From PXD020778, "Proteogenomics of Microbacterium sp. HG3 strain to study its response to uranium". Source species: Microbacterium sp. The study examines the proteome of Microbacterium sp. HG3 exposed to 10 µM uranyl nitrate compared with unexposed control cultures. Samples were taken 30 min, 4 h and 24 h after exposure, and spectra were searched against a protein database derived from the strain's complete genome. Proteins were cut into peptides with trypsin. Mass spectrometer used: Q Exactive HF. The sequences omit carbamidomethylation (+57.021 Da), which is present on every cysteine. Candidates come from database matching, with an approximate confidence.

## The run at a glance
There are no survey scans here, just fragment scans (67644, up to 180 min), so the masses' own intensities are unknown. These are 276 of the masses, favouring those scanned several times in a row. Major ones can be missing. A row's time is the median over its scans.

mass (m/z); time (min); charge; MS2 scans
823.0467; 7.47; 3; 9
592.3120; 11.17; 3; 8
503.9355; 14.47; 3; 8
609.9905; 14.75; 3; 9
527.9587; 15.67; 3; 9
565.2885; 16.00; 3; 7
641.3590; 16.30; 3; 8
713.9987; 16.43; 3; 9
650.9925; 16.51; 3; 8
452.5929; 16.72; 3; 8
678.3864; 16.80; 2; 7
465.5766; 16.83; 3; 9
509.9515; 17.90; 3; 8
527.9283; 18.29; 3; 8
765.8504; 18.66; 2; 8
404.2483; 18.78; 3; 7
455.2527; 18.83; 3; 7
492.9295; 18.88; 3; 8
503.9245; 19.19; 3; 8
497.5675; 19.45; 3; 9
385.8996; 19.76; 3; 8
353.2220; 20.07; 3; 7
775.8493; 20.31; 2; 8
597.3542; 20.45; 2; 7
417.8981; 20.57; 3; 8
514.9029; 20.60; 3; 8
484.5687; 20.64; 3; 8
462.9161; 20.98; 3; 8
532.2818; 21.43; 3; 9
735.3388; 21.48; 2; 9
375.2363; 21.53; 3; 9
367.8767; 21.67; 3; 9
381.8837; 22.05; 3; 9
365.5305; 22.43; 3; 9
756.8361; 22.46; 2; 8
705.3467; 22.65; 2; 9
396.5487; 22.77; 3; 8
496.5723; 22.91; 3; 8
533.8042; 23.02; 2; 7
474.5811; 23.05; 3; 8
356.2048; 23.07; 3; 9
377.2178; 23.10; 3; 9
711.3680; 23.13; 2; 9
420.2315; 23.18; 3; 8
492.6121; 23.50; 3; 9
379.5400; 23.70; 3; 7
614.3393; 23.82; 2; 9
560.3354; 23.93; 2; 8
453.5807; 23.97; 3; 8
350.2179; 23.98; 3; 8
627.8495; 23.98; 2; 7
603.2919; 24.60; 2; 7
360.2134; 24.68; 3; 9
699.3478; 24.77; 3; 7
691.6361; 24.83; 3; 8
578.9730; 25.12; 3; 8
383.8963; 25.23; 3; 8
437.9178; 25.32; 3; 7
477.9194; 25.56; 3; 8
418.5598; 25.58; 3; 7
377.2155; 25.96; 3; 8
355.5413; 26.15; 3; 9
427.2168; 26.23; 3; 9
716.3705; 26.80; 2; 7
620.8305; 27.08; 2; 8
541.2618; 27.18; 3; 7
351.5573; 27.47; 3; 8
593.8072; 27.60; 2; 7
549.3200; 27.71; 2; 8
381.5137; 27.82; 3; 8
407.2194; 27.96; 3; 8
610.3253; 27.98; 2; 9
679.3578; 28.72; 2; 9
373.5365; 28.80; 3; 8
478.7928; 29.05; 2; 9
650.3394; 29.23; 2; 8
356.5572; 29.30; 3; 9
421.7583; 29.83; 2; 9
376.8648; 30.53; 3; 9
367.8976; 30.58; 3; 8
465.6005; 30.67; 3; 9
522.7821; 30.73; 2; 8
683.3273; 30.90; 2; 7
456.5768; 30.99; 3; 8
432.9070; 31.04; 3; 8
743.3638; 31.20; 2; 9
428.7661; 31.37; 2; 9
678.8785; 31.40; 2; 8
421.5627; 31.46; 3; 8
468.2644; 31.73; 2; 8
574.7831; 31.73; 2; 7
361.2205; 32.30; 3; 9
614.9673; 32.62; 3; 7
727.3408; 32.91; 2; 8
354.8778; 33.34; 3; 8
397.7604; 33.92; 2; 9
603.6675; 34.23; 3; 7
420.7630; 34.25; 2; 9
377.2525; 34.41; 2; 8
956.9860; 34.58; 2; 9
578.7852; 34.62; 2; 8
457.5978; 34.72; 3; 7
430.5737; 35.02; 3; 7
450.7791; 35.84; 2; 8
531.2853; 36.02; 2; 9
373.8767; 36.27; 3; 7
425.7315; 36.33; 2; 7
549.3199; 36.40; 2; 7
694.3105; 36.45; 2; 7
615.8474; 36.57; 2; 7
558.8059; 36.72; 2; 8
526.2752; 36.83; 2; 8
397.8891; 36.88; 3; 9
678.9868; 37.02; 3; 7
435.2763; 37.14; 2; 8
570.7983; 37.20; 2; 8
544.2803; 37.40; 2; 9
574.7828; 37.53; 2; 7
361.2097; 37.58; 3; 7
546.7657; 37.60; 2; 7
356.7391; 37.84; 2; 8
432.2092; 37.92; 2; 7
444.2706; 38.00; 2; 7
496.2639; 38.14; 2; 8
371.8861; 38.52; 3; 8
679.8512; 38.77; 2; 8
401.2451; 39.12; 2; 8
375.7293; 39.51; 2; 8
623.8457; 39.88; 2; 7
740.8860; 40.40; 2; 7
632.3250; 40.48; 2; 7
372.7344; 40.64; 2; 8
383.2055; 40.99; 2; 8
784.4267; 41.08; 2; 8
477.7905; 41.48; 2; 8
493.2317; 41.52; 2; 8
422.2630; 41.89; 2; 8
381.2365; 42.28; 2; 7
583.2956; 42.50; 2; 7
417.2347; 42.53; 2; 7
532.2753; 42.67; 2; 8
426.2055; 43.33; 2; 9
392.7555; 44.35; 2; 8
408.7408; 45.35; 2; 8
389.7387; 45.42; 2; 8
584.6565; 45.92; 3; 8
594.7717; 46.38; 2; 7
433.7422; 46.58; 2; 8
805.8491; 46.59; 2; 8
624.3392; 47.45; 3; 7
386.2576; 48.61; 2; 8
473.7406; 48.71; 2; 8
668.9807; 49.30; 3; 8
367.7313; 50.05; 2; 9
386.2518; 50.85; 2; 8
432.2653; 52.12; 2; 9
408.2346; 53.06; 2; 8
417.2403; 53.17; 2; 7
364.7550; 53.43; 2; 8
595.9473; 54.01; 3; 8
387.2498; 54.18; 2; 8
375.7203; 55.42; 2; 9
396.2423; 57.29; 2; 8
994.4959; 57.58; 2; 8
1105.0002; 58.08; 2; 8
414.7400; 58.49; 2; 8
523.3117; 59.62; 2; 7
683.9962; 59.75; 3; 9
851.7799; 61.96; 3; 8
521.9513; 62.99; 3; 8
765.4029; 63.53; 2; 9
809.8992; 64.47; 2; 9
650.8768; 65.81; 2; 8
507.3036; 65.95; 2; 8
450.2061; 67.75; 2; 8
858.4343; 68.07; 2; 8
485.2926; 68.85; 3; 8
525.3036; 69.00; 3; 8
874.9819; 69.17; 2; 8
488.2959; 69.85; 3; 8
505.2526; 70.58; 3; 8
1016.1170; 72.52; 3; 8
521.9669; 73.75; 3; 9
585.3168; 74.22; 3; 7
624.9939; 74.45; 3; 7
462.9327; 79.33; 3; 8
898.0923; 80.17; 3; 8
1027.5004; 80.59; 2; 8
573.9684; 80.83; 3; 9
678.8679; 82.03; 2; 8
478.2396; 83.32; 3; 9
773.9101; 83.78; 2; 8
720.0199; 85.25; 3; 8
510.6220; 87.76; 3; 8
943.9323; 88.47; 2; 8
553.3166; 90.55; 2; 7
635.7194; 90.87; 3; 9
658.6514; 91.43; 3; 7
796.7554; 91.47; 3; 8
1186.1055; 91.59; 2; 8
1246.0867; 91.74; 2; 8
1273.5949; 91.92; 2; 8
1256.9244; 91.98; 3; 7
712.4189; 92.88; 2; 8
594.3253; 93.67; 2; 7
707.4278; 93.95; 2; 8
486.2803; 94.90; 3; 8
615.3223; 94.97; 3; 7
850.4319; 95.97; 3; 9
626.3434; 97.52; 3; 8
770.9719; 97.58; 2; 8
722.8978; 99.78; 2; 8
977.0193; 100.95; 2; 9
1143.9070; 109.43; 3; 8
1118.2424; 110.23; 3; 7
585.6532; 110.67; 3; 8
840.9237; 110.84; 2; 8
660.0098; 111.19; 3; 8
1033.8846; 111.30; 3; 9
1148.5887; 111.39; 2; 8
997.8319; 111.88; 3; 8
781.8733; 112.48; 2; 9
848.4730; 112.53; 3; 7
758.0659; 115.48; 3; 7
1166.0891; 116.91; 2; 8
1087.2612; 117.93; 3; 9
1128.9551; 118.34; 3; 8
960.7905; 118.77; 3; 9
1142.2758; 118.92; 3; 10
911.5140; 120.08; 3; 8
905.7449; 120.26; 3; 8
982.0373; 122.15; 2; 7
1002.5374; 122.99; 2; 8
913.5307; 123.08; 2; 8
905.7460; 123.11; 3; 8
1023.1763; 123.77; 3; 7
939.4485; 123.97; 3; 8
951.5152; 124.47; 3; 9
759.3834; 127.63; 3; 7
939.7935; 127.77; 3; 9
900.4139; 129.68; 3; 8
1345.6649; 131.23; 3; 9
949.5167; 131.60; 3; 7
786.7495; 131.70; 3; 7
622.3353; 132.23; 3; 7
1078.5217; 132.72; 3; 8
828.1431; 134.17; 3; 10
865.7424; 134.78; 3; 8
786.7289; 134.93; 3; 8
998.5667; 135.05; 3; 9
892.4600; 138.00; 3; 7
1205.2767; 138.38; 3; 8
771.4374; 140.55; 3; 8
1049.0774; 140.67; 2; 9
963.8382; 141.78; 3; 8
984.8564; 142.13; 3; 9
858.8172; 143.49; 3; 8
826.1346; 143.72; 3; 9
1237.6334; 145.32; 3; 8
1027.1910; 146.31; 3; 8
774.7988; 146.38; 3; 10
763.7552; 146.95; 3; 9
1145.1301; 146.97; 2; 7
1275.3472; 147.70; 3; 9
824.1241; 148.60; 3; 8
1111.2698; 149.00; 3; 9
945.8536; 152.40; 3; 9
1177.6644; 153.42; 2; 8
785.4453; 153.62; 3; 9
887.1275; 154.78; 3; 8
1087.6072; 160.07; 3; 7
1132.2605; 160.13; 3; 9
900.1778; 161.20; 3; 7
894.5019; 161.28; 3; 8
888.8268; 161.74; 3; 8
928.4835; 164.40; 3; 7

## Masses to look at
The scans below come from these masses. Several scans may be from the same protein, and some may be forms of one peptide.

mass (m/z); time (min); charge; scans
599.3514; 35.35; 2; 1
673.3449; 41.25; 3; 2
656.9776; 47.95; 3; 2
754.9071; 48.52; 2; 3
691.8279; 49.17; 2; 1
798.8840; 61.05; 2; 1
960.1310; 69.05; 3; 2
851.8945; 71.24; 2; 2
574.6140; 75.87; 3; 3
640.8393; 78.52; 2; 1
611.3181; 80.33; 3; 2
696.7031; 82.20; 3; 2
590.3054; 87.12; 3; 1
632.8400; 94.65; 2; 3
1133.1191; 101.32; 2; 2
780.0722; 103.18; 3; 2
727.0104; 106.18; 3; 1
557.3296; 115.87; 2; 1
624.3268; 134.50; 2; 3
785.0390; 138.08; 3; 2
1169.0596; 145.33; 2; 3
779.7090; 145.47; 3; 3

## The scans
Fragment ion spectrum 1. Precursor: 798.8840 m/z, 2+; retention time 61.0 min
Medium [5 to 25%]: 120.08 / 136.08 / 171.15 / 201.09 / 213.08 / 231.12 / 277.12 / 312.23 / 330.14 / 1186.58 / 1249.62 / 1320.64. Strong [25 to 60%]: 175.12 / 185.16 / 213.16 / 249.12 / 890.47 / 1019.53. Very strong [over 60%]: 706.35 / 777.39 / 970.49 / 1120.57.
Assignment: EFAETELAPYAAER
Confidence: 99%
From: Acyl-CoA dehydrogenase family protein (PWF71_15120, A0AAJ6AML4, Microbacterium maritypicum)
Ion assignments: imm. F = 120.08; imm. Y = 136.08; y(1) = 175.12; int AE = 201.09; a(2) = 249.12; b(2) = 277.12; b(3)-H2O = 330.14; y(6) = 706.35; y(7) = 777.39; y(8) = 890.47; y(9) = 1019.53; y(10) = 1120.57; y(11) = 1249.62; y(12) = 1320.64

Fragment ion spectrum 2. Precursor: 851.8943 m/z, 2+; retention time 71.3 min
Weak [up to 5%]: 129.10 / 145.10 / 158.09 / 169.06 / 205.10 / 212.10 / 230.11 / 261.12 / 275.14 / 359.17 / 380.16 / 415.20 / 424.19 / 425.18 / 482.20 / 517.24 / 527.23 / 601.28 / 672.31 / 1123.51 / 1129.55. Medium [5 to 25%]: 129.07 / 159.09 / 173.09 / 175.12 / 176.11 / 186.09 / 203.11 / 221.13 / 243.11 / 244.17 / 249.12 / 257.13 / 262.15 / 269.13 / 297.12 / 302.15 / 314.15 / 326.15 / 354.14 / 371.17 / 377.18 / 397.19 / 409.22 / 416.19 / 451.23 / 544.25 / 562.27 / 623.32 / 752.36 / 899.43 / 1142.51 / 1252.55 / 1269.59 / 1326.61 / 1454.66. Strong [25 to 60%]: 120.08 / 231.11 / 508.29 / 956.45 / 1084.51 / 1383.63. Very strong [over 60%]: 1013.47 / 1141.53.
Assignment: FTAGGQGAGGFEDVFSR
Confidence: 99%
Ion assignments: imm. F = 120.08; int AG = 129.07; int TA-CO = 145.10; y(1)-NH3 = 158.09; int TA = 173.09; y(1) = 175.12; int GQ = 186.09; int GF = 205.10; int TAG-H2O = 212.10; a(2) = 221.13; int TAG = 230.11; b(2)-H2O = 231.11; int GGQ = 243.11; b(2) = 249.12; int QGA = 257.13; y(2) = 262.15; b(3)-H2O = 302.15; int AGGQ = 314.15; b(4)-H2O = 359.17; b(4) = 377.18; y(3) = 409.22; b(5)-H2O = 416.19; y(4) = 508.29; b(6)-H2O = 544.25; b(6) = 562.27; y(5) = 623.32; b(8)-H2O = 672.31; y(6) = 752.36; y(7) = 899.43; y(8) = 956.45; y(9) = 1013.47; y(10) = 1084.51; y(11)-H2O = 1123.51; y(11) = 1141.53; y(12)-NH3 = 1252.55; y(12) = 1269.59; y(13) = 1326.61; y(14) = 1383.63; y(15) = 1454.66

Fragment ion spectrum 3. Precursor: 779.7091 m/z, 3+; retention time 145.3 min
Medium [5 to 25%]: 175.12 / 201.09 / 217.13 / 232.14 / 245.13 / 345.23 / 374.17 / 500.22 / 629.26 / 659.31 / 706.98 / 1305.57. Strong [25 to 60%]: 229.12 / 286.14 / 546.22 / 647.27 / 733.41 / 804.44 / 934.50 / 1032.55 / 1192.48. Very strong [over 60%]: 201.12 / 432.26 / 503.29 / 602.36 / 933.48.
Assignment: DIGMETPFEGDLVEAMVASIGR
Confidence: 99%
Ion assignments: y(1) = 175.12; int EA = 201.09; a(2) = 201.12; int PF-CO = 217.13; b(2) = 229.12; y(2) = 232.14; int PF = 245.13; b(3) = 286.14; y(3) = 345.23; int PFE = 374.17; y(4) = 432.26; y(5) = 503.29; b(5) = 546.22; y(6) = 602.36; b(6)-H2O = 629.26; b(6) = 647.27; int PFEGDL = 659.31; y(7) = 733.41; y(8) = 804.44; y(9) = 933.48; y(10) = 1032.55; b(11) = 1192.48; b(12) = 1305.57

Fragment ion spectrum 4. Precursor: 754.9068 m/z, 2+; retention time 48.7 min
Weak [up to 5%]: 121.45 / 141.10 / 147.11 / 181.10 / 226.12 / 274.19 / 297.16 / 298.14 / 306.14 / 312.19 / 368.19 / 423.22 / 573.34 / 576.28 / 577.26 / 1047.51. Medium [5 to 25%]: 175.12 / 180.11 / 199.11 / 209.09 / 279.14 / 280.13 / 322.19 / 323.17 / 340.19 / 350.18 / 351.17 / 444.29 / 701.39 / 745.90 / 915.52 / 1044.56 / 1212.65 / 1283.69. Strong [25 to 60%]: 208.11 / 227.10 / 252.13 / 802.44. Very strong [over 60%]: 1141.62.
Assignment: QPAAPEITGAEAVVR
Confidence: 99%
Ion assignments: y(1) = 175.12; int PE-CO = 199.11; b(2)-H2O = 208.11; b(2)-NH3 = 209.09; b(2) = 226.12; int PE = 227.10; y(2) = 274.19; b(3)-H2O = 279.14; b(3)-NH3 = 280.13; b(3) = 297.16; int APE = 298.14; int PEI = 340.19; b(4)-H2O = 350.18; b(4)-NH3 = 351.17; b(4) = 368.19; y(4) = 444.29; y(5) = 573.34; b(6)-H2O = 576.28; b(6)-NH3 = 577.26; y(7) = 701.39; precursor-H2O 2+ = 745.90; y(8) = 802.44; y(9) = 915.52; y(10) = 1044.56; b(11)-H2O = 1047.51; y(11) = 1141.62; y(12) = 1212.65; y(13) = 1283.69

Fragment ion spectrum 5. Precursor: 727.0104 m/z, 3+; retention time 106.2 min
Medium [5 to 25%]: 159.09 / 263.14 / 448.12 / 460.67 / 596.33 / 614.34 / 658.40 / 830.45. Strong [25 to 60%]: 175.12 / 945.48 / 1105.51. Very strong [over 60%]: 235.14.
Assignment: VSGESMIDAAICDGDWVVVR
Confidence: 90%
From: Transcriptional repressor LexA (lexA, A0ACD4BA05, Microbacterium maritypicum)
Ion assignments: imm. W = 159.09; y(1) = 175.12; y(5) = 658.40; y(7) = 830.45; y(8) = 945.48; y(9) = 1105.51

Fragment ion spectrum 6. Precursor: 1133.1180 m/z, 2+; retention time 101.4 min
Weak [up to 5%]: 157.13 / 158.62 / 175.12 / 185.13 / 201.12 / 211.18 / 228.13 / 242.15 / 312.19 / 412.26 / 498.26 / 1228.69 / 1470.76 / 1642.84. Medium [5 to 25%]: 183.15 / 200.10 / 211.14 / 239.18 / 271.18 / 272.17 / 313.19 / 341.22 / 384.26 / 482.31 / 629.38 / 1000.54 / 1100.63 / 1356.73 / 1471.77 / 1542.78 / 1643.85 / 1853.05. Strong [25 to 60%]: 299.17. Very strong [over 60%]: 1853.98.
Assignment: IAAGVPITADQ(+0.98)QVEEIFPLPR
Confidence: 55%
Competing matches: IAAGVPITADQQ(+0.98)VEEIFPLPR - 40%
The peaks do not settle the modification site.
From: Transcriptional repressor LexA (lexA, A0ACD4BA05, Microbacterium maritypicum)
Ion assignments for the leading candidate: a(2) = 157.13; y(1) = 175.12; int PI-CO = 183.15; b(2) = 185.13; int AAG = 200.10; int PI = 211.14; int QV = 228.13; y(2) = 272.17; int AAGV = 299.17; int PIT = 312.19; b(4) = 313.19; a(5) = 384.26; b(5) = 412.26; y(4) = 482.31; int PITAD = 498.26; y(5) = 629.38; y(8) = 1000.54; y(11) = 1356.73; y(13) = 1542.78; y(14) = 1643.85; y(16) = 1853.98

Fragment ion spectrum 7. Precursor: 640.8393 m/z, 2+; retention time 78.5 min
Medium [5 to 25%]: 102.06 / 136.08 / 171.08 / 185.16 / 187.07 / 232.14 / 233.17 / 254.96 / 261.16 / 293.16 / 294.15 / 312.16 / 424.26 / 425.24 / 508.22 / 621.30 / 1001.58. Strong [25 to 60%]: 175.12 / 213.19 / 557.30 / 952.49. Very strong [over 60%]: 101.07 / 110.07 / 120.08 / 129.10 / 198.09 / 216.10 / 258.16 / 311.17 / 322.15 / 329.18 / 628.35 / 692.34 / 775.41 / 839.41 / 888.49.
Assignment: QSILFAIADM(+15.99)R
Confidence: 99%
From: Acyl-CoA dehydrogenase family protein (PWF71_15120, A0AAJ6AML4, Microbacterium maritypicum)
Ion assignments: a(1) = 101.07; imm. F = 120.08; y(1) = 175.12; int AD = 187.07; b(2)-H2O = 198.09; b(2) = 216.10; int LF-CO = 233.17; y(2)-CH4SO = 258.16; int LF = 261.16; b(3)-H2O = 311.17; b(3)-NH3 = 312.16; y(2) = 322.15; b(3) = 329.18; b(4)-H2O = 424.26; b(4)-NH3 = 425.24; y(4) = 508.22; y(6)-CH4SO = 628.35; y(6) = 692.34; y(7)-CH4SO = 775.41; y(7) = 839.41; y(8)-CH4SO = 888.49; y(8) = 952.49; y(9)-CH4SO = 1001.58

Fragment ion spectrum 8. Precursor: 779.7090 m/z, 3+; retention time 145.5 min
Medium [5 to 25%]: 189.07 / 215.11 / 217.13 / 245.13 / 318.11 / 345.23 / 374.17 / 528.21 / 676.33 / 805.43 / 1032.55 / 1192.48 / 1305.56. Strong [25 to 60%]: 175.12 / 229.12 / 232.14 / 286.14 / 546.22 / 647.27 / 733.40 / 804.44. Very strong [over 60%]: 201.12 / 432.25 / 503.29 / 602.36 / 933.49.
The same precursor as scan 3 and at about the same time. Recurring here: that scan's y(3), y(4), y(5), y(6), y(7), y(8), y(9) and y(10).
Assignment: DIGMETPFEGDLVEAMVASIGR
Confidence: 99%
Ion assignments: y(1) = 175.12; int GM = 189.07; a(2) = 201.12; y(2)-NH3 = 215.11; int PF-CO = 217.13; b(2) = 229.12; y(2) = 232.14; int PF = 245.13; b(3) = 286.14; int GME = 318.11; y(3) = 345.23; int PFE = 374.17; y(4) = 432.25; y(5) = 503.29; b(5)-H2O = 528.21; b(5) = 546.22; y(6) = 602.36; b(6) = 647.27; y(7) = 733.40; y(8) = 804.44; y(9) = 933.49; y(10) = 1032.55; b(11) = 1192.48; b(12) = 1305.56

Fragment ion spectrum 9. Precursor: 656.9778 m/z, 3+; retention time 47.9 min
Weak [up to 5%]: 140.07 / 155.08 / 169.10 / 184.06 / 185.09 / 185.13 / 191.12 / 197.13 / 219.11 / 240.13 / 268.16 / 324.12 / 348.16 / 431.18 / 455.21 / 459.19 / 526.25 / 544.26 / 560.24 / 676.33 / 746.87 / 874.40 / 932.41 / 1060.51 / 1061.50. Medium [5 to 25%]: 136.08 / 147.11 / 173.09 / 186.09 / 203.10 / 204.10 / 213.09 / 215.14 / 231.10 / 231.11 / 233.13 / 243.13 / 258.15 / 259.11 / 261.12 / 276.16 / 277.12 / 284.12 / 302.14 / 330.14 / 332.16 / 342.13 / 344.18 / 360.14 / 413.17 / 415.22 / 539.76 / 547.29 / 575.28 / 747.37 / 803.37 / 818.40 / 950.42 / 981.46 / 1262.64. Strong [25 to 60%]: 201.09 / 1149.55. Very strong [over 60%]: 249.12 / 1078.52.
Compared with scan 1, this peptide measures about 372.16 Da heavier. Recurring here: that scan's b(2). Shifted by that mass: that scan's y(1) to 547.29 (y(4) here), y(6) to 1078.52 (y(9) here), y(7) to 1149.55 (y(10) here), y(8) to 1262.64 (y(11) here).
Assignment: EFAETELAPYAAERDEK
Confidence: 99%
From: Acyl-CoA dehydrogenase family protein (PWF71_15120, A0AAJ6AML4, Microbacterium maritypicum)
Ion assignments: imm. Y = 136.08; y(1) = 147.11; int AP = 169.10; int AE-CO = 173.09; int LA = 185.13; int FA-CO = 191.12; int AE = 201.09; int ET-CO = 203.10; int ET-H2O = 213.09; int EL-CO = 215.14; int FA = 219.11; int ET = 231.10; int PY-CO = 233.13; int EL = 243.13; a(2) = 249.12; y(2)-H2O = 258.15; b(2)-H2O = 259.11; int PY = 261.12; y(2) = 276.16; b(2) = 277.12; b(3)-H2O = 330.14; int APY = 332.16; int ETE-H2O = 342.13; int TEL = 344.18; b(3) = 348.16; int ETE = 360.14; int TELA = 415.22; int AETE = 431.18; b(4)-H2O = 459.19; y(9) 2+ = 539.76; y(4) = 547.29; b(5)-H2O = 560.24; y(10) 2+ = 575.28; y(5) = 676.33; y(13) 2+ = 746.87; y(6) = 747.37; y(7) = 818.40; y(8) = 981.46; y(9)-H2O = 1060.51; y(9)-NH3 = 1061.50; y(9) = 1078.52; y(10) = 1149.55; y(11) = 1262.64

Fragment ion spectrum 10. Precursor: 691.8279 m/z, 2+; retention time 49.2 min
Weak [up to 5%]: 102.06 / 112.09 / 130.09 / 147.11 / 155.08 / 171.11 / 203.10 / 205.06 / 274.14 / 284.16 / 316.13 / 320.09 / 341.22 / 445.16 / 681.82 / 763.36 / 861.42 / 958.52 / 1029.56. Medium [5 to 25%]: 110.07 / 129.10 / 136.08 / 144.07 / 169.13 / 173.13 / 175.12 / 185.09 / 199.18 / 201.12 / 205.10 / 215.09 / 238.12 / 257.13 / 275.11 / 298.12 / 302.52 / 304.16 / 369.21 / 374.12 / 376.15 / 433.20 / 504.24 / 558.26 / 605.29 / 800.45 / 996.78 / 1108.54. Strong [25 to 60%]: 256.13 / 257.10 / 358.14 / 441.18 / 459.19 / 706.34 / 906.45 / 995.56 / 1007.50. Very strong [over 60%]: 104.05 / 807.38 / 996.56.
Assignment: (+42.01)-TMTTVTTTAEER
Confidence: 99%
From: Acyl-CoA dehydrogenase family protein (PWF71_15120, A0AAJ6AML4, Microbacterium maritypicum)
Ion assignments: imm. E = 102.06; imm. M = 104.05; imm. R-NH3 = 112.09; b(1) = 144.07; int TV-CO = 173.13; y(1) = 175.12; int TT-H2O = 185.09; int TV = 201.12; int TT = 203.10; int TTA-H2O = 256.13; b(2)-H2O = 257.10; int TTA = 274.14; b(2) = 275.11; y(2) = 304.16; b(3)-H2O = 358.14; b(3) = 376.15; y(3) = 433.20; b(4)-H2O = 459.19; y(4) = 504.24; b(5)-H2O = 558.26; y(5) = 605.29; y(6) = 706.34; y(7) = 807.38; y(8) = 906.45; y(9) = 1007.50; y(10) = 1108.54

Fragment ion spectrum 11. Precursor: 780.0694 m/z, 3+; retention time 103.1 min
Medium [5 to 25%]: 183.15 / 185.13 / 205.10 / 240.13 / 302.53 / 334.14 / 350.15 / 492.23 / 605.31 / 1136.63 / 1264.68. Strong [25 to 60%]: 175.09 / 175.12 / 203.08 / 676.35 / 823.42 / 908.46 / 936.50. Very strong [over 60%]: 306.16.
Assignment: MAFGEPLAEKQSILFAIADMR
Confidence: 99%
From: Acyl-CoA dehydrogenase family protein (PWF71_15120, A0AAJ6AML4, Microbacterium maritypicum)
Ion assignments: a(2) = 175.09; y(1) = 175.12; int LA = 185.13; b(2) = 203.08; int FG = 205.10; y(2) = 306.16; int FGE = 334.14; b(3) = 350.15; y(4) = 492.23; y(5) = 605.31; y(6) = 676.35; y(7) = 823.42; y(8) = 936.50; y(10) = 1136.63; y(11) = 1264.68

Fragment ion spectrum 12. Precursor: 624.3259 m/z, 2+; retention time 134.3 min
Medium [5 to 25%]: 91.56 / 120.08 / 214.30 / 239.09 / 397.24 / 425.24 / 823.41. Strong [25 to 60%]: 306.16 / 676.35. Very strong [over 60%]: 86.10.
Against scan 11, this peptide measures about 1090.55 Da lighter. The peaks in common include scan 11's y(2), y(6) and y(7).
Assignment: (-17.03)-QSILFAIADMR
Confidence: 90%
From: Acyl-CoA dehydrogenase family protein (PWF71_15120, A0AAJ6AML4, Microbacterium maritypicum)
Ion assignments: imm. L/I = 86.10; imm. F = 120.08; y(2) = 306.16; a(4) = 397.24; b(4) = 425.24; y(6) = 676.35; y(7) = 823.41

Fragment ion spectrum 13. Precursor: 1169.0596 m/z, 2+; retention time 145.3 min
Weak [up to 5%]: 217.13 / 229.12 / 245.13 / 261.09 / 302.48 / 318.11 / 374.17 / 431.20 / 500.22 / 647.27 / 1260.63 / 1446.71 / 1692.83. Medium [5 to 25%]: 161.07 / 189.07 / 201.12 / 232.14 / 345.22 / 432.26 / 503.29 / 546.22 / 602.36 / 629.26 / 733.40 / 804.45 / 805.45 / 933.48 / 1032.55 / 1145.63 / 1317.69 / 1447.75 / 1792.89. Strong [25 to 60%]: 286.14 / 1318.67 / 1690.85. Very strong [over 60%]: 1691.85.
Same neutral mass as scan 8, at another charge and at about the same time. Recurring here: scan 8's y(3), y(4), y(5), y(6), y(7), y(8), y(9) and y(10).
Assignment: DIGMETPFEGDLVEAMVASIGR
Confidence: 99%
Ion assignments: int GM-CO = 161.07; int GM = 189.07; a(2) = 201.12; int PF-CO = 217.13; b(2) = 229.12; y(2) = 232.14; int PF = 245.13; int ME = 261.09; b(3) = 286.14; int GME = 318.11; y(3) = 345.22; int PFE = 374.17; int IGME = 431.20; y(4) = 432.26; y(5) = 503.29; b(5) = 546.22; y(6) = 602.36; b(6)-H2O = 629.26; b(6) = 647.27; y(7) = 733.40; y(8) = 804.45; y(9) = 933.48; y(10) = 1032.55; y(11) = 1145.63; y(13) = 1317.69; y(14) = 1446.71; y(16) = 1690.85

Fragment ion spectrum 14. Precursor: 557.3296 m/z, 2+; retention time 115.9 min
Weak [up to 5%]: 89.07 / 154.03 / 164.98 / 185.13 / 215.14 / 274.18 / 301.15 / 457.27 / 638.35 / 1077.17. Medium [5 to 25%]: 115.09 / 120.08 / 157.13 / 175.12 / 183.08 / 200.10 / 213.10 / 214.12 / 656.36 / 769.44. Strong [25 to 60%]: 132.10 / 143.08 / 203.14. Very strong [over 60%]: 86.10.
Assignment: AQTLELIAAAL
Confidence: 99%
From: LLM class flavin-dependent oxidoreductase (F6W70_01985, A0AAD3ZZA0, Microbacterium maritypicum)
Ion assignments: imm. L/I = 86.10; int AA-CO = 115.09; y(1) = 132.10; int AA = 143.08; b(2)-NH3 = 183.08; y(2)-H2O = 185.13; b(2) = 200.10; y(2) = 203.14; int AAA = 214.12; int TL = 215.14; y(3) = 274.18; b(3) = 301.15; int TLEL = 457.27; b(6)-H2O = 638.35; b(6) = 656.36; b(7) = 769.44

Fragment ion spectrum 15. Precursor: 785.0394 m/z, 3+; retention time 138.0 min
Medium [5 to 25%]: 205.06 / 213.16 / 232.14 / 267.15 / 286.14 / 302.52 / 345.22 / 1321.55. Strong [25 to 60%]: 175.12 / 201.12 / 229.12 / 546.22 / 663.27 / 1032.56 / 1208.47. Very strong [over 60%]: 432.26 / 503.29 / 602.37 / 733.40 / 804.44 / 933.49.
Against scan 3, the neutral mass is about 15.99 Da heavier. Shared peaks include that scan's y(3), y(4), y(5), y(6), y(7), y(8), y(9) and y(10). Shifted by that mass: that scan's b(6) to 663.27, b(11) to 1208.47, b(12) to 1321.55.
Assignment: DIGM(+15.99)ETPFEGDLVEAMVASIGR
Confidence: 99%
Ion assignments: y(1) = 175.12; a(2) = 201.12; int GM(+15.99) = 205.06; int LV = 213.16; b(2) = 229.12; y(2) = 232.14; b(3) = 286.14; y(3) = 345.22; y(4) = 432.26; y(5) = 503.29; int PFEGD = 546.22; y(6) = 602.37; b(6) = 663.27; y(7) = 733.40; y(8) = 804.44; y(9) = 933.49; y(10) = 1032.56; b(11) = 1208.47; b(12) = 1321.55

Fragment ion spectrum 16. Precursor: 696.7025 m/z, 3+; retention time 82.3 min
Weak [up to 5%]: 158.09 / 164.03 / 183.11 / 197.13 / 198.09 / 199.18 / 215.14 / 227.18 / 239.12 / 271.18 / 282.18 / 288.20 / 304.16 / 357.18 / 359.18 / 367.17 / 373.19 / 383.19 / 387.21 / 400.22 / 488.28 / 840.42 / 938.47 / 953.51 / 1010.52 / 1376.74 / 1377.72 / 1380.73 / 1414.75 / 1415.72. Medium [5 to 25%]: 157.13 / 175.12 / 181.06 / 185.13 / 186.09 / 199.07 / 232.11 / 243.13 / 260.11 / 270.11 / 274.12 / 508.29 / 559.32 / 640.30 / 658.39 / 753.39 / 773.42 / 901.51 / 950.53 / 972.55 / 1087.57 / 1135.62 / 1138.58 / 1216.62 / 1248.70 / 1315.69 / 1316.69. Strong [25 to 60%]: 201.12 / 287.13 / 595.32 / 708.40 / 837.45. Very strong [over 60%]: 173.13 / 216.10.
Assignment: SLSSVTHQLGQLELSGYLR
Confidence: 90%
From: Transcriptional repressor LexA (lexA, A0ACD4BA05, Microbacterium maritypicum)
Ion assignments: y(1)-NH3 = 158.09; a(2) = 173.13; y(1) = 175.12; b(2)-H2O = 183.11; int GQ = 186.09; b(2) = 201.12; int LE-CO = 215.14; int TH = 239.12; int LE = 243.13; y(2)-NH3 = 271.18; y(2) = 288.20; b(4)-H2O = 357.18; int THQ = 367.17; y(4) = 508.29; y(5) = 595.32; y(6) = 708.40; y(7) = 837.45; b(8) = 840.42; y(8) = 950.53; b(9) = 953.51; b(10) = 1010.52; y(10) = 1135.62; b(11) = 1138.58; y(11) = 1248.70; y(12) = 1376.74; b(13) = 1380.73
Further peaks fit a co-eluting peptide: SQALICVVEDAKDVAAIER [z=3] - b(2) = 216.10; b(3) = 287.13; y(2) = 304.16; b(4) = 400.22; y(4) = 488.28; y(5) = 559.32; y(6) = 658.39; y(7) = 773.42; y(8) = 901.51; y(9) = 972.55; y(10) = 1087.57; y(11) = 1216.62; y(13) = 1414.75

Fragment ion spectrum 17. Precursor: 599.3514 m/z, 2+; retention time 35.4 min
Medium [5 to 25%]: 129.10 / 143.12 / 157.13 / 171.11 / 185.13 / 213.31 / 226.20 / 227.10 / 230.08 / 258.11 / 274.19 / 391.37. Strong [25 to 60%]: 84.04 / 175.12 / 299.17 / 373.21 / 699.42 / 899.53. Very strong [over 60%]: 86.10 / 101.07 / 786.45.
Assignment: VAQLSGGPTVIR
Confidence: 90%
Ion assignments: imm. Q-NH3 = 84.04; imm. L/I = 86.10; imm. Q = 101.07; a(2) = 143.12; b(2) = 171.11; y(1) = 175.12; b(3) = 299.17; y(7) = 699.42; y(8) = 786.45; y(9) = 899.53

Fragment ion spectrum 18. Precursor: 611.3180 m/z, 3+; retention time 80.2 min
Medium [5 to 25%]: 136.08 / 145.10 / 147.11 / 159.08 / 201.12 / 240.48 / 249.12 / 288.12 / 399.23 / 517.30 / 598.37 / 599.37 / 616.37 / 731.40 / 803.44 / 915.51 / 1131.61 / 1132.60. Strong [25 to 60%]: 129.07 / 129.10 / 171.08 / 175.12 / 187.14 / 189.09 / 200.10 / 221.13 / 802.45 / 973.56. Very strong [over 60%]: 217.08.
Assignment: TDAQATLDTIADVVKDR
Confidence: 99%
Ion assignments: y(1) = 175.12; a(2) = 189.09; int AQ = 200.10; b(2) = 217.08; b(3) = 288.12; int IADV = 399.23; y(4) = 517.30; y(5)-H2O = 598.37; y(5) = 616.37; y(6) = 731.40; y(7) = 802.45; y(8) = 915.51; y(10) = 1131.61

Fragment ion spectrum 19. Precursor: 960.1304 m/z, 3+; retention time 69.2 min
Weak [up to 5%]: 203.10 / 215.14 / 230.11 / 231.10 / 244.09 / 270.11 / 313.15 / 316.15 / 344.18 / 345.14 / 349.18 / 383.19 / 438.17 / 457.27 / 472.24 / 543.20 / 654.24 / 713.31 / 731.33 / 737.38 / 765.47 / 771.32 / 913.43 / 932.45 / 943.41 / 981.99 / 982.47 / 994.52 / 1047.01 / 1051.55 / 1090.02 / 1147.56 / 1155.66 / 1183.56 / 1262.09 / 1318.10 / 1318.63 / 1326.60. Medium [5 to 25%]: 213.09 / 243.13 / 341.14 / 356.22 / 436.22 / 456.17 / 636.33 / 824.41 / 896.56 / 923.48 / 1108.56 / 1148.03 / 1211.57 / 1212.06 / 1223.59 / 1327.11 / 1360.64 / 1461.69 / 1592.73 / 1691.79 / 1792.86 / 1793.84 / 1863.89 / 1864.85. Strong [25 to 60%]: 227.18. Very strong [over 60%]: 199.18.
Assignment: LIETGADSEVATVMTHDGGAVSTSLSSSR
Confidence: 99%
Ion assignments: a(2) = 199.18; int ET-CO = 203.10; int ET-H2O = 213.09; int IE-CO = 215.14; b(2) = 227.18; int TGA = 230.11; int ET = 231.10; int IE = 243.13; int GAD = 244.09; int SEV = 316.15; int IET = 344.18; int TGAD = 345.14; y(3) = 349.18; b(3) = 356.22; y(4) = 436.22; b(4) = 457.27; y(6) = 636.33; y(7) = 737.38; y(8) = 824.41; y(9) = 923.48; y(19) 2+ = 932.45; y(20) 2+ = 981.99; y(10) = 994.52; y(11) = 1051.55; y(22) 2+ = 1090.02; y(12) = 1108.56; y(25) 2+ = 1211.57; y(13) = 1223.59; y(26) 2+ = 1262.09; y(27)-NH3 2+ = 1318.10; y(27) 2+ = 1326.60; y(27) 2+ iso1 = 1327.11; y(14) = 1360.64; y(15) = 1461.69; y(16) = 1592.73; y(17) = 1691.79; y(18) = 1792.86; y(19) = 1863.89

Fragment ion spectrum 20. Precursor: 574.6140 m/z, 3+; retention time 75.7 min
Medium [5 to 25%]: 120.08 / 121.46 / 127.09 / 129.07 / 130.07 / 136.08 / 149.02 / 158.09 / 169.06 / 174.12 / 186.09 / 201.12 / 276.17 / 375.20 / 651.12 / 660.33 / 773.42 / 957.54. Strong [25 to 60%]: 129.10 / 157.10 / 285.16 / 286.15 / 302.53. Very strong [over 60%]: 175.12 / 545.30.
Assignment: none found

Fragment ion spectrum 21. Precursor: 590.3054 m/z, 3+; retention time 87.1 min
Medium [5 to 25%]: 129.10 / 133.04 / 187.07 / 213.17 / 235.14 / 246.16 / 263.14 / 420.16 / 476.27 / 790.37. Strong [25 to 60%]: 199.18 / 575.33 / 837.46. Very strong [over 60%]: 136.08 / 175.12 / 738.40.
Assignment: QFISGAGEAAVYVVMAR
Confidence: 90%
From: Acyl-CoA dehydrogenase family protein (PWF71_15120, A0AAJ6AML4, Microbacterium maritypicum)
Ion assignments: imm. Y = 136.08; y(1) = 175.12; int GE = 187.07; int VY-CO = 235.14; y(2) = 246.16; int VY = 263.14; y(4) = 476.27; y(5) = 575.33; y(6) = 738.40; b(8) = 790.37; y(7) = 837.46

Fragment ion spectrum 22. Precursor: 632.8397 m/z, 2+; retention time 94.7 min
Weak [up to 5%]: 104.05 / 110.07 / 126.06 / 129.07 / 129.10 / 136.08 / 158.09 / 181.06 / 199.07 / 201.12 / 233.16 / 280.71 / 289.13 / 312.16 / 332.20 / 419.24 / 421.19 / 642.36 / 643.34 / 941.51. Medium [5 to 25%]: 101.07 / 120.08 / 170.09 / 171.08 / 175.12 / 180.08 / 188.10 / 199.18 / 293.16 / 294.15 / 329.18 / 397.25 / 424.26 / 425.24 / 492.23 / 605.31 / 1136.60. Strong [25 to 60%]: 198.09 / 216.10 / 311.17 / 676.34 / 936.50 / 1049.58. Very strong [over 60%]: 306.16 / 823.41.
Relative to scan 7, this peptide measures about 16.00 Da lighter. Recurring here: that scan's b(2), b(3) and y(1). Shifted by that mass: that scan's y(2) to 306.16, y(4) to 492.23, y(6) to 676.34, y(7) to 823.41, y(8) to 936.50.
Assignment: QSILFAIADMR
Confidence: 99%
From: Acyl-CoA dehydrogenase family protein (PWF71_15120, A0AAJ6AML4, Microbacterium maritypicum)
Ion assignments: a(1) = 101.07; imm. M = 104.05; imm. F = 120.08; y(1)-NH3 = 158.09; y(1) = 175.12; a(2) = 188.10; b(2)-H2O = 198.09; b(2)-NH3 = 199.07; int SI = 201.12; b(2) = 216.10; y(2)-NH3 = 289.13; y(2) = 306.16; b(3)-H2O = 311.17; b(3)-NH3 = 312.16; b(3) = 329.18; int LFA = 332.20; y(3) = 421.19; b(4)-H2O = 424.26; b(4)-NH3 = 425.24; y(4) = 492.23; y(5) = 605.31; b(6)-H2O = 642.36; b(6)-NH3 = 643.34; y(6) = 676.34; y(7) = 823.41; y(8) = 936.50; b(9)-H2O = 941.51; y(9) = 1049.58; y(10) = 1136.60

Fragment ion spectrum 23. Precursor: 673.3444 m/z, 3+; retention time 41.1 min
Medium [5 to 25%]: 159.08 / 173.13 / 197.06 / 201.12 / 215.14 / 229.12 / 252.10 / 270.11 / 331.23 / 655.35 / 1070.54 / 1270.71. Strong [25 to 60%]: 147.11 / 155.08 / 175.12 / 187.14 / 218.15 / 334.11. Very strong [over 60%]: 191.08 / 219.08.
Assignment: M(+15.99)ADLETAGELRPTQASLAK
Confidence: 90%
From: Acyl-CoA dehydrogenase family protein (PWF71_04745, A0AAJ5VCZ0, Microbacterium maritypicum)
Ion assignments: y(1) = 147.11; b(2)-CH4SO = 155.08; int AS = 159.08; a(2) = 191.08; y(2)-NH3 = 201.12; y(2) = 218.15; b(2) = 219.08; int DL = 229.12; b(3)-CH4SO = 270.11; y(3) = 331.23; b(3) = 334.11; y(12) = 1270.71

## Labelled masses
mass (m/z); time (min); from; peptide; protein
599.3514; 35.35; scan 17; VAQLSGGPTVIR; -
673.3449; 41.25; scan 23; M(+15.99)ADLETAGELRPTQASLAK; Acyl-CoA dehydrogenase family protein (A0AAJ5VCZ0)
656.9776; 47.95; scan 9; EFAETELAPYAAERDEK; Acyl-CoA dehydrogenase family protein (A0AAJ6AML4)
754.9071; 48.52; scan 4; QPAAPEITGAEAVVR; -
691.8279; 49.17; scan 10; (+42.01)-TMTTVTTTAEER; Acyl-CoA dehydrogenase family protein (A0AAJ6AML4)
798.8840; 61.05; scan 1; EFAETELAPYAAER; Acyl-CoA dehydrogenase family protein (A0AAJ6AML4)
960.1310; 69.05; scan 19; LIETGADSEVATVMTHDGGAVSTSLSSSR; -
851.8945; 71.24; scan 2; FTAGGQGAGGFEDVFSR; -
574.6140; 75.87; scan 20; no label; -
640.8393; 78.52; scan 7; QSILFAIADM(+15.99)R; Acyl-CoA dehydrogenase family protein (A0AAJ6AML4)
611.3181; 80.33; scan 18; TDAQATLDTIADVVKDR; -
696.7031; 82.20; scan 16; SLSSVTHQLGQLELSGYLR; lexA
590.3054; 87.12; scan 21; QFISGAGEAAVYVVMAR; Acyl-CoA dehydrogenase family protein (A0AAJ6AML4)
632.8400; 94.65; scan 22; QSILFAIADMR; Acyl-CoA dehydrogenase family protein (A0AAJ6AML4)
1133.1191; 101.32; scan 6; IAAGVPITADQ(+0.98)QVEEIFPLPR (site uncertain); lexA
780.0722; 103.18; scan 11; MAFGEPLAEKQSILFAIADMR; Acyl-CoA dehydrogenase family protein (A0AAJ6AML4)
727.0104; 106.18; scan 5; VSGESMIDAAICDGDWVVVR; lexA
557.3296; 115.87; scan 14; AQTLELIAAAL; LLM class flavin-dependent oxidoreductase (A0AAD3ZZA0)
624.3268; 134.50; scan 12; (-17.03)-QSILFAIADMR; Acyl-CoA dehydrogenase family protein (A0AAJ6AML4)
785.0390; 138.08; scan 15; DIGM(+15.99)ETPFEGDLVEAMVASIGR; -
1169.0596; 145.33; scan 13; DIGMETPFEGDLVEAMVASIGR; -
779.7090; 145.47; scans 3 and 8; DIGMETPFEGDLVEAMVASIGR; -

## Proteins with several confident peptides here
- Scans 1, 7, 9, 10, 11, 12, 21 and 22: 6 peptides of Acyl-CoA dehydrogenase family protein (PWF71_15120, A0AAJ6AML4, Microbacterium maritypicum). These scans cover residues 2-13, 22-38, 158-174 and 271-291 of its 401 residues.
- Scans 5, 6 and 16: 3 peptides of Transcriptional repressor LexA (lexA, A0ACD4BA05, Microbacterium maritypicum). These scans cover residues 55-73, 115-135 and 148-167 of its 228 residues.